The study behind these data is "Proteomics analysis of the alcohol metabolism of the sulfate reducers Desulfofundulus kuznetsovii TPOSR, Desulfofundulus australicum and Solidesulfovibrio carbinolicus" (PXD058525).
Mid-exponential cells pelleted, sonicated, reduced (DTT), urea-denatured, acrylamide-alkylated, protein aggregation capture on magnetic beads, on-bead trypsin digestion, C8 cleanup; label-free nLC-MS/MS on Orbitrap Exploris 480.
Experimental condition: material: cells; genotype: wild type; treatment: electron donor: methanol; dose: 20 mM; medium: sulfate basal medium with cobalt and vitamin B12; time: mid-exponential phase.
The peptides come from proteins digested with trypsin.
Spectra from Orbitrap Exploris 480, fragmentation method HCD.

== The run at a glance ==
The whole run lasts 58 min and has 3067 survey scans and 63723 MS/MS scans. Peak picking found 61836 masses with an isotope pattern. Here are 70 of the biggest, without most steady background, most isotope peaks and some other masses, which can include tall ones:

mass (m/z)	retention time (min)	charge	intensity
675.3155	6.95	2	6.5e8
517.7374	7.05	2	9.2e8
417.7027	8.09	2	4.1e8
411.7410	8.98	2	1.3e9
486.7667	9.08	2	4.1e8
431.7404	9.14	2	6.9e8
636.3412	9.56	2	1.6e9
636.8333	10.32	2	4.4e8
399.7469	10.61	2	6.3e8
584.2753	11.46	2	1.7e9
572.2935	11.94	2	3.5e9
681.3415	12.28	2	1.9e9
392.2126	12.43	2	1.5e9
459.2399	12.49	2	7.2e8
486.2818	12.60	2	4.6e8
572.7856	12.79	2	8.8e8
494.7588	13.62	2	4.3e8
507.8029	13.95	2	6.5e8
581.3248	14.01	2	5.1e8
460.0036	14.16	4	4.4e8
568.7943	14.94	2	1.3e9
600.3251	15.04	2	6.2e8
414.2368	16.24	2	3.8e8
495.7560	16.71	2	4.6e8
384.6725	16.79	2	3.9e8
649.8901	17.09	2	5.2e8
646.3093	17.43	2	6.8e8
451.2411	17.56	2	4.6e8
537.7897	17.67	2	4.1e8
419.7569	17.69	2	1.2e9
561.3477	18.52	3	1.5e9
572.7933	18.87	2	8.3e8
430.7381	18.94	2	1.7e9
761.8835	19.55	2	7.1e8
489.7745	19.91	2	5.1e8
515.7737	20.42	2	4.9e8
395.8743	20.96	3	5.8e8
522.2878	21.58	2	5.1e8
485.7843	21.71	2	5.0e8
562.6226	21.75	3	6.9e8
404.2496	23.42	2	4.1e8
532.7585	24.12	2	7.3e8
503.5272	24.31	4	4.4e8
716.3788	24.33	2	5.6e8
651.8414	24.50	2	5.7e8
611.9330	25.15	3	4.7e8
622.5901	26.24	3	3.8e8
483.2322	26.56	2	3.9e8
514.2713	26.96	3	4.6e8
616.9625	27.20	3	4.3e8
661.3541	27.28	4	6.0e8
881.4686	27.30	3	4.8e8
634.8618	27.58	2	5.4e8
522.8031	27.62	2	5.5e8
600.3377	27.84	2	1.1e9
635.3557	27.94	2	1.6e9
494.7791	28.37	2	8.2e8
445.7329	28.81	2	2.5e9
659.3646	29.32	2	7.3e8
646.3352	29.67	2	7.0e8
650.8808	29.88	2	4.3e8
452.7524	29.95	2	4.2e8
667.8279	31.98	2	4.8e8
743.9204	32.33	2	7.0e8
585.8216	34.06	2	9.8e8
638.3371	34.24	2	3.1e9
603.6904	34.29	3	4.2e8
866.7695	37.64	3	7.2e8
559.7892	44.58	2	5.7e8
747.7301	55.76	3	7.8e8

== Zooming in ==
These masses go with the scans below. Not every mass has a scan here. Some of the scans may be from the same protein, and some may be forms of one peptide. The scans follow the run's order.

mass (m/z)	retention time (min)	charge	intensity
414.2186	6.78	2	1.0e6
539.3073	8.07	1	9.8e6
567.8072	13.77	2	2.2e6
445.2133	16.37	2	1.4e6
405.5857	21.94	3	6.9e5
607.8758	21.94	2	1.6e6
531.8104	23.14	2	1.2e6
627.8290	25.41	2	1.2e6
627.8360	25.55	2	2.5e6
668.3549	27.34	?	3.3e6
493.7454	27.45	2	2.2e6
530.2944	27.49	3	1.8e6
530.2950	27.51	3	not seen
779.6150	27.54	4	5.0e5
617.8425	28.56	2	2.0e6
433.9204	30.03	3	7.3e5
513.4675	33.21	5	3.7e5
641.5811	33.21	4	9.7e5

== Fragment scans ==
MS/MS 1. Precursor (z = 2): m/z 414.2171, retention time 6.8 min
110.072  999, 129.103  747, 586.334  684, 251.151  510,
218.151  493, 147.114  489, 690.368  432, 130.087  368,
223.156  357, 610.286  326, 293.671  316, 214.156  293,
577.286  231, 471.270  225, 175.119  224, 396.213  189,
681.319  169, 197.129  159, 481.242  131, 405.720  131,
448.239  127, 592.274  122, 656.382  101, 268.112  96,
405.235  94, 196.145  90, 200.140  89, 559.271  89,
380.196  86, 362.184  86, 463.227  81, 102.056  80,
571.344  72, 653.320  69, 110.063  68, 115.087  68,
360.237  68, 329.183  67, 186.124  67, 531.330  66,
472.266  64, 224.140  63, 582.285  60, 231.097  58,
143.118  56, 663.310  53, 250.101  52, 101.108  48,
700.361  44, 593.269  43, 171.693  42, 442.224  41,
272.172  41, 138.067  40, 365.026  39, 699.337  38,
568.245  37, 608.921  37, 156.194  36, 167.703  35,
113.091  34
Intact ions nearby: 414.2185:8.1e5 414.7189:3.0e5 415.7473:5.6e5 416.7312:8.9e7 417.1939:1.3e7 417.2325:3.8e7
Peak identities: 147.114 y1, 218.151 y2, 448.239 y4, 577.286 y5, 690.368 y6, 251.151 b2, 380.196 b3, 481.242 b4, 610.286 b5, 681.319 b6, 129.103 y1-H2O, 130.087 y1-NH3, 200.140 y2-H2O, 329.183 y3-H2O, 559.271 y5-H2O, 362.184 b3-H2O, 463.227 b4-H2O, 592.274 b5-H2O, 663.310 b6-H2O, 223.156 a2, 231.097 internal ET, 101.108 imm. K, 102.056 imm. E, 110.072 imm. H
Putative peptide: HLETEAK
Match confidence: high
Source protein: histidine kinase (C3Y92_00870, A0A4P6HG00, Solidesulfovibrio carbinolicus)

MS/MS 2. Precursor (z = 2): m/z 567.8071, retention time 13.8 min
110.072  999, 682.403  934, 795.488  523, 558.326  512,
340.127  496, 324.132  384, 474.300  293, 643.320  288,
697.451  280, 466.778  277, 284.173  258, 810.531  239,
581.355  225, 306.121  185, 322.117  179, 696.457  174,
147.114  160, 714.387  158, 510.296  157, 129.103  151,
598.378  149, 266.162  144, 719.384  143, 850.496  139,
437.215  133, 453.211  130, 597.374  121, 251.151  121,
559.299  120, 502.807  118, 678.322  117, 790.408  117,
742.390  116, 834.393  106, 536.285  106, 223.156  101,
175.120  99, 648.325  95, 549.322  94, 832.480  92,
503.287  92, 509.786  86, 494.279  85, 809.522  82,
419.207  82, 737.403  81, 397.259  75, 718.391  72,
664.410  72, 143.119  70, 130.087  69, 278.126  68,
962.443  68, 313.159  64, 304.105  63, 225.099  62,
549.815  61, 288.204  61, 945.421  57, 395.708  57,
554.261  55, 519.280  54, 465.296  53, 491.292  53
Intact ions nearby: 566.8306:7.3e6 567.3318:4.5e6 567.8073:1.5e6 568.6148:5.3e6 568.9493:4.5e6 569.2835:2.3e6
Peak identities: 175.120 y1, 288.204 y2, 581.355 y5, 682.403 y6, 795.488 y7, 466.778 y8²⁺, 510.296 y9²⁺, 340.127 b3, 453.211 b4, 554.261 b5, 322.117 b3-H2O, 559.299 parent-NH3²⁺, 110.072 imm. H
Putative peptide: DSHITGVHLR
Match confidence: high
Source protein: Glyoxalase (C3Y92_05065, A0A4P6HIK6, Solidesulfovibrio carbinolicus)
Looks chimeric with: EGHLVTVLHK/2 at m/z 566.83, with 147.114 y1, 284.173 y2, 324.132 b3, 397.259 y3, 437.215 b4, 536.285 b5, 597.374 y5

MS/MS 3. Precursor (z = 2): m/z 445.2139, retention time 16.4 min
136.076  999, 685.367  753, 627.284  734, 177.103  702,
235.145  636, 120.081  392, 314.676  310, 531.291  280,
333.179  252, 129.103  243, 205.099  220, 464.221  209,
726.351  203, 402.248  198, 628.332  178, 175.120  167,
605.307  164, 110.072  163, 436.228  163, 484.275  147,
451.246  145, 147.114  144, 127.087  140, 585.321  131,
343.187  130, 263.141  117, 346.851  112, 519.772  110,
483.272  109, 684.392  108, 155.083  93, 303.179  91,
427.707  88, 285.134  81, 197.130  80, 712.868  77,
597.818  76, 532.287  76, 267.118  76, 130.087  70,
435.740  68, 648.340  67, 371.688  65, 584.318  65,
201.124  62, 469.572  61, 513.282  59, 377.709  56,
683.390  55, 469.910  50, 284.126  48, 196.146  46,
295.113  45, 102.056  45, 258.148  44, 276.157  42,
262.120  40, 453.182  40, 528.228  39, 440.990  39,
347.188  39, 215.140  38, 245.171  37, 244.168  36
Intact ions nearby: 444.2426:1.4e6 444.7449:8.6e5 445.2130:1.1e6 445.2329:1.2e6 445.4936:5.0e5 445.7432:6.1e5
Peak identities: 147.114 y1, 276.157 y2, 333.179 y3, 464.221 y4, 627.284 y5, 726.351 y6, 263.141 b2, 129.103 y1-H2O, 130.087 y1-NH3, 258.148 y2-H2O, 235.145 a2, 102.056 imm. E, 136.076 imm. Y
Putative peptide: YVYMGEK
Match confidence: high
Source protein: histidine kinase (C3Y92_00870, A0A4P6HG00, Solidesulfovibrio carbinolicus)
Looks chimeric with: GFGPEVQR/2 at m/z 445.23, with 175.120 y1, 205.099 b2, 262.120 b3, 303.179 y2, 402.248 y3, 531.291 y4, 685.367 y6

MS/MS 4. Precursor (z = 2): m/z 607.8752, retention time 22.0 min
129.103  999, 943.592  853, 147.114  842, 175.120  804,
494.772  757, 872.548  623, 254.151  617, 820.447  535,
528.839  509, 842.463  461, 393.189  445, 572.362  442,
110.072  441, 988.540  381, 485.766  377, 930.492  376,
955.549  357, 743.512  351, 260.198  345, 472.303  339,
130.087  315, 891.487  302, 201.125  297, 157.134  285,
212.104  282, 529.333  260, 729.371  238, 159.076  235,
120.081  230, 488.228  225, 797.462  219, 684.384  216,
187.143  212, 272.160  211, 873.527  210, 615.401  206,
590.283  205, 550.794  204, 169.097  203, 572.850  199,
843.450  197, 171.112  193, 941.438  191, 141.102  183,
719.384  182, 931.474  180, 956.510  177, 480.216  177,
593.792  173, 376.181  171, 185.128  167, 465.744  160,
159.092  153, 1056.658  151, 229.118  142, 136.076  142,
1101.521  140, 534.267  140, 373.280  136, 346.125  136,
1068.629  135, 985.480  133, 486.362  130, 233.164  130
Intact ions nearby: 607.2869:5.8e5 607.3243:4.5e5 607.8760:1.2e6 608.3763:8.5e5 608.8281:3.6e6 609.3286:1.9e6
Peak identities: 147.114 y1, 260.198 y2, 373.280 y3, 486.362 y4, 615.401 y5, 743.512 y6, 872.548 y7, 943.592 y8, 472.303 y8²⁺, 1056.658 y9, 528.839 y9²⁺, 572.362 y10²⁺, 159.076 b2, 272.160 b3, 729.371 b7, 842.463 b8, 955.549 b9, 1068.629 b10, 129.103 y1-H2O, 130.087 y1-NH3, 254.151 b3-H2O
Putative peptide: ASLAEKEILLK
Match confidence: high
Source protein: histidine kinase (C3Y92_00870, A0A4P6HG00, Solidesulfovibrio carbinolicus)

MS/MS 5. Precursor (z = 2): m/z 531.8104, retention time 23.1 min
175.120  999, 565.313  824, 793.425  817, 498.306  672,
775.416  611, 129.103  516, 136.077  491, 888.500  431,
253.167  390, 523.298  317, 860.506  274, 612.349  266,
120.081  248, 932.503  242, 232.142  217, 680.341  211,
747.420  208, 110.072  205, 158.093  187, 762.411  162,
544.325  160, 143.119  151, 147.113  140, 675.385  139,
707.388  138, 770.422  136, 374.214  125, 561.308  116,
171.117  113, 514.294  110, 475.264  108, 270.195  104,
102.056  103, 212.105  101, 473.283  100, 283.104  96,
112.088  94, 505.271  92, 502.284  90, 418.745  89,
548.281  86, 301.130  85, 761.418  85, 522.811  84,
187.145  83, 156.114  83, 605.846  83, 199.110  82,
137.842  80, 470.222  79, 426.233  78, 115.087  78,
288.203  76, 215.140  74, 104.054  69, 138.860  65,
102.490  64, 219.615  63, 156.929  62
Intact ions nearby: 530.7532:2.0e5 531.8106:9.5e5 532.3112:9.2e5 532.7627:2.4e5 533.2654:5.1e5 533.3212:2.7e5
Peak identities: 175.120 y1, 288.203 y2, 565.313 y4, 680.341 y5, 793.425 y6, 475.264 y7²⁺, 270.195 b2, 498.306 b4, 612.349 b5, 775.416 b6, 888.500 b7, 158.093 y1-NH3, 548.281 y4-NH3, 932.503 y7-NH3, 253.167 b2-NH3, 747.420 a6, 860.506 a7, 523.298 parent-NH3²⁺, 112.088 imm. R-NH3, 136.077 imm. Y
Putative peptide: IRLDNYIR
Match confidence: high
Source protein: histidine kinase (C3Y92_00870, A0A4P6HG00, Solidesulfovibrio carbinolicus)

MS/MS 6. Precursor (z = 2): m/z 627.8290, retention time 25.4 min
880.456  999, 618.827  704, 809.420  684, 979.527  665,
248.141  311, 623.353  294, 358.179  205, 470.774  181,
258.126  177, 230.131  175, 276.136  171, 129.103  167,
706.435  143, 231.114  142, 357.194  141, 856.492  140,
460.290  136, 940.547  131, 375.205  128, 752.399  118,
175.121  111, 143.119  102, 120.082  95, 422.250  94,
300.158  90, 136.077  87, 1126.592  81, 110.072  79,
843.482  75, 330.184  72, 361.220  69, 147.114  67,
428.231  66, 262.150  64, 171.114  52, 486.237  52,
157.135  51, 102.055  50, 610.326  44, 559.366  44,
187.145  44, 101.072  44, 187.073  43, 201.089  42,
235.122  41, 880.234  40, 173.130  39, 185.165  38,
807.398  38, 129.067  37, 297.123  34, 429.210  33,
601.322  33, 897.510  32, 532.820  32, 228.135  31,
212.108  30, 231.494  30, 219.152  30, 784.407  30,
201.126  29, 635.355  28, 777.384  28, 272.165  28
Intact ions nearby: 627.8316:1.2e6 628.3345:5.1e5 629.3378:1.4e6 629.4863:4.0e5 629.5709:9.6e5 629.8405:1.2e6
Peak identities: 175.121 y1, 262.150 y2, 361.220 y3, 460.290 y4, 623.353 y5, 752.399 y6, 809.420 y7, 880.456 y8, 979.527 y9, 1126.592 y10, 276.136 b2, 375.205 b3, 258.126 b2-H2O, 357.194 b3-H2O, 358.179 b3-NH3, 428.231 b4-H2O, 429.210 b4-NH3, 486.237 b5-NH3, 101.072 a1, 248.141 a2, 618.827 parent-H2O²⁺, 129.067 internal AG, 143.119 internal VA-CO, 171.114 internal VA, 187.073 internal GE, 228.135 internal VAG, 102.055 imm. E, 120.082 imm. F, 136.077 imm. Y
Putative peptide: QFVAGEYVVSR
Match confidence: high
Source protein: histidine kinase (C3Y92_00870, A0A4P6HG00, Solidesulfovibrio carbinolicus)

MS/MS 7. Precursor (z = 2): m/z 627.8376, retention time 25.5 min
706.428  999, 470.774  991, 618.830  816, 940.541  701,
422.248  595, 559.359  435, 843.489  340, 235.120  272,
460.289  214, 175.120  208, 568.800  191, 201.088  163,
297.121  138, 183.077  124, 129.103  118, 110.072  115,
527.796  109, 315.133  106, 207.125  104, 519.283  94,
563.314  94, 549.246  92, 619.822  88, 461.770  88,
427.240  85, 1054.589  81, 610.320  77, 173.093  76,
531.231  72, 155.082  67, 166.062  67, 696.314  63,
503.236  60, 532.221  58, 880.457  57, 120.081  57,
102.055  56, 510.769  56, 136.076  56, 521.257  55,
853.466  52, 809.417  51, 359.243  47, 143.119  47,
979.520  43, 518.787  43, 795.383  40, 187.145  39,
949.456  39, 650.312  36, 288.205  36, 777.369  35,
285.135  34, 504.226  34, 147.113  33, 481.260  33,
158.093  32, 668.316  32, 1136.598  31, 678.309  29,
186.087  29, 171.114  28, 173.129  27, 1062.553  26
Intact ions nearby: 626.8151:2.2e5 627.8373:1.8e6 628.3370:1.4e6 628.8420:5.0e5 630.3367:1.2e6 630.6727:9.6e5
Same precursor as scan 6 and at about the same time. Recurring here: scan 6's y1, y4, y7, y8 and y9.
Peak identities: 175.120 y1, 460.289 y4, 809.417 y7, 880.457 y8, 979.520 y9, 158.093 y1-NH3, 481.260 y9-H2O²⁺, 777.369 b7-H2O, 618.830 parent-H2O²⁺, 102.055 imm. E, 120.081 imm. F, 136.076 imm. Y
Putative peptide: QFVAGEYVVSR
Match confidence: fairly high
Source protein: histidine kinase (C3Y92_00870, A0A4P6HG00, Solidesulfovibrio carbinolicus)

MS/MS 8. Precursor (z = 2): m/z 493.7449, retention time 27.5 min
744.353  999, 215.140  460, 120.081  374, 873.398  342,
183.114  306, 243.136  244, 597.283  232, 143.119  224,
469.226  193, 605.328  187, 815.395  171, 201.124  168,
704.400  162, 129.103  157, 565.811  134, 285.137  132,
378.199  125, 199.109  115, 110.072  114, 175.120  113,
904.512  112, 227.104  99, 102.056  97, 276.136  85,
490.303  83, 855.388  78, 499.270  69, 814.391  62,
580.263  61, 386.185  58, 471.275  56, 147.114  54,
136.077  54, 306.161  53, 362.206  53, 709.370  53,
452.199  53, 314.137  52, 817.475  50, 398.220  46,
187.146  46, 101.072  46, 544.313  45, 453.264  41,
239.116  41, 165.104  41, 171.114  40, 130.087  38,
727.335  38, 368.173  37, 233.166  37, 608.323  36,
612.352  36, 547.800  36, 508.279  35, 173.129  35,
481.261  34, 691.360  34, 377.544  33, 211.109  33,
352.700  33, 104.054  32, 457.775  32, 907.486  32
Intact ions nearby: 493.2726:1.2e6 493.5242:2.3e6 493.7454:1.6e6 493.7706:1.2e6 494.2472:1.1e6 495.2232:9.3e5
Peak identities: 175.120 y1, 306.161 y2, 469.226 y3, 597.283 y4, 744.353 y5, 873.398 y6, 243.136 b2, 452.199 y3-NH3, 580.263 y4-NH3, 855.388 y6-H2O, 215.140 a2, 362.206 a3, 276.136 internal FQ, 101.072 imm. Q, 102.056 imm. E, 104.054 imm. M, 120.081 imm. F, 136.077 imm. Y
Putative peptide: LEFQYMR
Match confidence: high
Source protein: Glyoxalase (C3Y92_05065, A0A4P6HIK6, Solidesulfovibrio carbinolicus)
Looks chimeric with: EVIFHTLPESLVDKNTK/4 at m/z 493.27, with 147.114 y1, 490.303 y4, 605.328 y5, 704.400 y6, 904.512 y8

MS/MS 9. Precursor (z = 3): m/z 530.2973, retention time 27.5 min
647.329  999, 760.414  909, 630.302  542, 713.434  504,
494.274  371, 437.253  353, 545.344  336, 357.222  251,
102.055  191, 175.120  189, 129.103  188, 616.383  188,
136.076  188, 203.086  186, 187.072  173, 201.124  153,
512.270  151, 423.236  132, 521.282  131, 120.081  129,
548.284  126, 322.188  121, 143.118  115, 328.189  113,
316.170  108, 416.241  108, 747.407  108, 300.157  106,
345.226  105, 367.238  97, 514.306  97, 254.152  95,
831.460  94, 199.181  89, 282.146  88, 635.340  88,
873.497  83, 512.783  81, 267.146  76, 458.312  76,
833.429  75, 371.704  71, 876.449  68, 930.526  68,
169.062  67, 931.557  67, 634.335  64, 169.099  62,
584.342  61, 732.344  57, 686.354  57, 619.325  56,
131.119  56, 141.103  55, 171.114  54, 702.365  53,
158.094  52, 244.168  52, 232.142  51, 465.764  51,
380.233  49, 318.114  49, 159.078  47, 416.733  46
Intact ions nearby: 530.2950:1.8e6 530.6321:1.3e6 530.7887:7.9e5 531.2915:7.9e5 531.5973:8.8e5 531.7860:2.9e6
Peak identities: 175.120 y1, 232.142 y2, 345.226 y3, 458.312 y4, 545.344 y5, 616.383 y6, 713.434 y7, 357.222 y7²⁺, 584.342 b6, 747.407 b7, 876.449 b8, 158.094 y1-NH3, 494.274 y9-H2O²⁺, 300.157 internal DAL, 102.055 imm. E, 136.076 imm. Y
Putative peptide: VKDALGYEPASLIGR
Match confidence: high
Source protein: histidine kinase (C3Y92_00870, A0A4P6HG00, Solidesulfovibrio carbinolicus)

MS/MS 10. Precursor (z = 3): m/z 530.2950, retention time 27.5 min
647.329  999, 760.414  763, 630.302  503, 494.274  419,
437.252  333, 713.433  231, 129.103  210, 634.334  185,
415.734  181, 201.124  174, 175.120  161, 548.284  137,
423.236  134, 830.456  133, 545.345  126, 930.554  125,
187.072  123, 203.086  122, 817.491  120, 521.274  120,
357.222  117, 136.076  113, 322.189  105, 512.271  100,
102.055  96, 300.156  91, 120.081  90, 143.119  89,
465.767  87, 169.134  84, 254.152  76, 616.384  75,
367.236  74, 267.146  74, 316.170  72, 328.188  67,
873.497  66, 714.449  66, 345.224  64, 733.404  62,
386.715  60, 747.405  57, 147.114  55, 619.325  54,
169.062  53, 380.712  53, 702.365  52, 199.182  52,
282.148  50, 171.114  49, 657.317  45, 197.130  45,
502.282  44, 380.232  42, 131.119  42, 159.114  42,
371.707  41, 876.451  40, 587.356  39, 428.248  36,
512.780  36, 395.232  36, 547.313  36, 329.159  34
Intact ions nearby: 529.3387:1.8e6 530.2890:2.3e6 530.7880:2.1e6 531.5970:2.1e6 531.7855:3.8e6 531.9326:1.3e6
Same precursor as scan 9 and at about the same time. Recurring here: that scan's b7, b8, y1, y3, y5, y6, y7 and y7²⁺.
Peak identities: 175.120 y1, 345.224 y3, 545.345 y5, 616.384 y6, 713.433 y7, 357.222 y7²⁺, 747.405 b7, 876.451 b8, 494.274 y9-H2O²⁺, 102.055 imm. E, 136.076 imm. Y
Putative peptide: VKDALGYEPASLIGR
Match confidence: fairly high
Source protein: histidine kinase (C3Y92_00870, A0A4P6HG00, Solidesulfovibrio carbinolicus)

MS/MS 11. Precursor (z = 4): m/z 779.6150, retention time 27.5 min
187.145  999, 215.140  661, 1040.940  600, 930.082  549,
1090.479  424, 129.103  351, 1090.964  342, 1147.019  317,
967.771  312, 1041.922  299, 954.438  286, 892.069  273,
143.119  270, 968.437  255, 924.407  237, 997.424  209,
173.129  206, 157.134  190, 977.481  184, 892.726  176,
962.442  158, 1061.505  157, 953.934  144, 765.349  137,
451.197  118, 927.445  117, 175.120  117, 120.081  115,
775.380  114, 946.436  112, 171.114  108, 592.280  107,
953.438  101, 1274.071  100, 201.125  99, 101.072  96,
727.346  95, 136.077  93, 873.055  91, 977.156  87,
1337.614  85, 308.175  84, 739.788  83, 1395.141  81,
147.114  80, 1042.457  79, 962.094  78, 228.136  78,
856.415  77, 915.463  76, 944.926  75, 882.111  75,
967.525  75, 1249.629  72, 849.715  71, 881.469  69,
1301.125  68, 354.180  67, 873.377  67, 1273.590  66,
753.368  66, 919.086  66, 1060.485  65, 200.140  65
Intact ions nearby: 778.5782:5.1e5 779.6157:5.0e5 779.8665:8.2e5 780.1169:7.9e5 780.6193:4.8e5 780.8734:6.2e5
Peak identities: no ion series assigned
Putative peptide: no reliable match

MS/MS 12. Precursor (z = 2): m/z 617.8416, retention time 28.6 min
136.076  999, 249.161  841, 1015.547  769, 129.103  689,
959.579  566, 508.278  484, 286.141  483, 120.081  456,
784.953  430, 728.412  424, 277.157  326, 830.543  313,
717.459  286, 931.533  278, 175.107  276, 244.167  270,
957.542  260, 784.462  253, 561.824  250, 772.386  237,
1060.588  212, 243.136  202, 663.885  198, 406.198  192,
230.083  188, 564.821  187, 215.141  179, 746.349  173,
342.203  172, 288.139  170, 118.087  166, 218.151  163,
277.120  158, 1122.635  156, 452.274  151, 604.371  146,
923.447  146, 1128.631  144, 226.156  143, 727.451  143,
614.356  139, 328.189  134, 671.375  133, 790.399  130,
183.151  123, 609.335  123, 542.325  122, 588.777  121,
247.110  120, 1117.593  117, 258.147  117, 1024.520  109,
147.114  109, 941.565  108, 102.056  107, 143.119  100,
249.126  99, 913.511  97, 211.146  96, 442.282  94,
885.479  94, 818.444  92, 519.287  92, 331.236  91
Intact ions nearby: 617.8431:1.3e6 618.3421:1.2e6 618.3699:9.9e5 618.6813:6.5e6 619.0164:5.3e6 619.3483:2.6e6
Peak identities: 118.087 y1, 175.107 y2, 542.325 b5, 671.375 b6, 784.462 b7, 931.533 b8, 1060.588 b9, 1117.593 b10, 286.141 y3-H2O, 913.511 b8-H2O, 609.335 parent-NH3²⁺, 102.056 imm. E, 120.081 imm. F
Putative peptide: KGDKIELFEGV
Match confidence: high
Source protein: Large ribosomal subunit protein uL23 (rplW, A0A1M4YY37, Desulfofundulus australicus)
Looks chimeric with: LYEILDKITK/2 at m/z 618.37, with 147.114 y1, 277.157 b2, 406.198 b3, 519.287 b4, 604.371 y5, 830.543 y7, 959.579 y8

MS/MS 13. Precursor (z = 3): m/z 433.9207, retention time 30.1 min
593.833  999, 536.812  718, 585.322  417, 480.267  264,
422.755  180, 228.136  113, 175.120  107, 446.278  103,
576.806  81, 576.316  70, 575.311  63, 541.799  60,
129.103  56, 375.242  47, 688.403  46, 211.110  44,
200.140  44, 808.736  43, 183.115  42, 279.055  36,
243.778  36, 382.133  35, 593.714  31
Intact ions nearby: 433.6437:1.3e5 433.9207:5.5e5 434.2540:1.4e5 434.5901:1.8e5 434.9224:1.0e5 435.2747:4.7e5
Peak identities: 175.120 y1, 375.242 y3, 446.278 y4, 575.311 y5, 688.403 y6, 422.755 y7²⁺, 480.267 y8²⁺, 536.812 y9²⁺, 593.833 y10²⁺, 228.136 b2, 585.322 y10-NH3²⁺, 211.110 b2-NH3, 200.140 a2
Putative peptide: LNLDRIEASLR
Match confidence: high
Source protein: Fido domain-containing protein (C3Y92_01240, A0A4P6HHH6, Solidesulfovibrio carbinolicus)

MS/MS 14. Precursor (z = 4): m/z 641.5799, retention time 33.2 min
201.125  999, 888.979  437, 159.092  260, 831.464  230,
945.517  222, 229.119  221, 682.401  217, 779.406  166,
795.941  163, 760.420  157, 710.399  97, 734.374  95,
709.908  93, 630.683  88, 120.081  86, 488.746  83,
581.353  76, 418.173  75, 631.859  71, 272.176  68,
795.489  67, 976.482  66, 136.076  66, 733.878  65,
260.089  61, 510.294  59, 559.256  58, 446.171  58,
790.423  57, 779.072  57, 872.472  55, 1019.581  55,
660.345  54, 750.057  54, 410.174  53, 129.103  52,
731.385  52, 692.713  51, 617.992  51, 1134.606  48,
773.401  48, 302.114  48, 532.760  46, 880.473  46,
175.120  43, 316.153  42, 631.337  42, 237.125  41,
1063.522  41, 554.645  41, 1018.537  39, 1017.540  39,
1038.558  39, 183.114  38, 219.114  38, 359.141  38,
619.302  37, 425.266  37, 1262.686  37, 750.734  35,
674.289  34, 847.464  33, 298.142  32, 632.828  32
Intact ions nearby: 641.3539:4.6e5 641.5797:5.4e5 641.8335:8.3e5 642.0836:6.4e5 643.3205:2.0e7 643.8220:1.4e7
Against scan 2, the neutral mass is about 1428.69 Da heavier. Shared peaks include scan 2's y1, y5, y6, y7 and y9²⁺.
Peak identities: 175.120 y1, 425.266 y3, 581.353 y5, 682.401 y6, 795.489 y7, 1019.581 y9, 510.294 y9²⁺, 1134.606 y10, 1262.686 y11, 631.859 y11²⁺, 709.908 y13²⁺, 760.420 y14²⁺, 795.941 y15²⁺, 831.464 y16²⁺, 554.645 y16³⁺, 888.979 y17²⁺, 945.517 y18²⁺, 630.683 y18³⁺, 1038.558 y19²⁺, 692.713 y19³⁺, 750.057 y21³⁺, 779.072 y22³⁺, 229.119 b2, 316.153 b3, 674.289 b6, 880.473 y17-NH3²⁺, 298.142 b3-H2O, 201.125 a2, 260.089 internal SGD, 302.114 internal DW, 446.171 internal SGDW, 159.092 imm. W
Putative peptide: DLSGDWLDAATGVKDSHITGVHLR
Match confidence: high
Source protein: Glyoxalase (C3Y92_05065, A0A4P6HIK6, Solidesulfovibrio carbinolicus)

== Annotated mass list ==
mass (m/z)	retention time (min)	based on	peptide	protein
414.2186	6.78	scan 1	HLETEAK	histidine kinase (A0A4P6HG00)
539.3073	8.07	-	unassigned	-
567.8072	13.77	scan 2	DSHITGVHLR	Glyoxalase (A0A4P6HIK6)
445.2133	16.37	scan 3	YVYMGEK	histidine kinase (A0A4P6HG00)
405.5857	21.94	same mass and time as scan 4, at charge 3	ASLAEKEILLK	histidine kinase (A0A4P6HG00)
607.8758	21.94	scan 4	ASLAEKEILLK	histidine kinase (A0A4P6HG00)
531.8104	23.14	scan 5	IRLDNYIR	histidine kinase (A0A4P6HG00)
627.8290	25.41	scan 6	QFVAGEYVVSR	histidine kinase (A0A4P6HG00)
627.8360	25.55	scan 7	QFVAGEYVVSR	histidine kinase (A0A4P6HG00)
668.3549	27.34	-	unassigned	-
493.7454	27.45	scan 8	LEFQYMR	Glyoxalase (A0A4P6HIK6)
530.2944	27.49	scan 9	VKDALGYEPASLIGR	histidine kinase (A0A4P6HG00)
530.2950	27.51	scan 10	VKDALGYEPASLIGR	histidine kinase (A0A4P6HG00)
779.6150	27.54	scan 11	unassigned	-
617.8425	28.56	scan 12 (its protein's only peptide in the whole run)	KGDKIELFEGV	rplW (rests on one peptide)
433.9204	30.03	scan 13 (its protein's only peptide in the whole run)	LNLDRIEASLR	Fido domain-containing protein (A0A4P6HHH6) (rests on one peptide)
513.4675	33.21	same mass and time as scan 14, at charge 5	DLSGDWLDAATGVKDSHITGVHLR	Glyoxalase (A0A4P6HIK6)
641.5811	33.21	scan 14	DLSGDWLDAATGVKDSHITGVHLR	Glyoxalase (A0A4P6HIK6)

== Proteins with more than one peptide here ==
- Scans 1, 3, 4, 5, 6, 7, 9 and 10: 6 peptides of histidine kinase (C3Y92_00870, A0A4P6HG00, Solidesulfovibrio carbinolicus). These scans cover residues 38-44, 138-148, 397-418, 499-509 and 568-575 of its 704 residues.
- Scans 2, 8 and 14: 3 peptides of Glyoxalase (C3Y92_05065, A0A4P6HIK6, Solidesulfovibrio carbinolicus). These scans cover residues 36-59 and 130-136 of its 149 residues.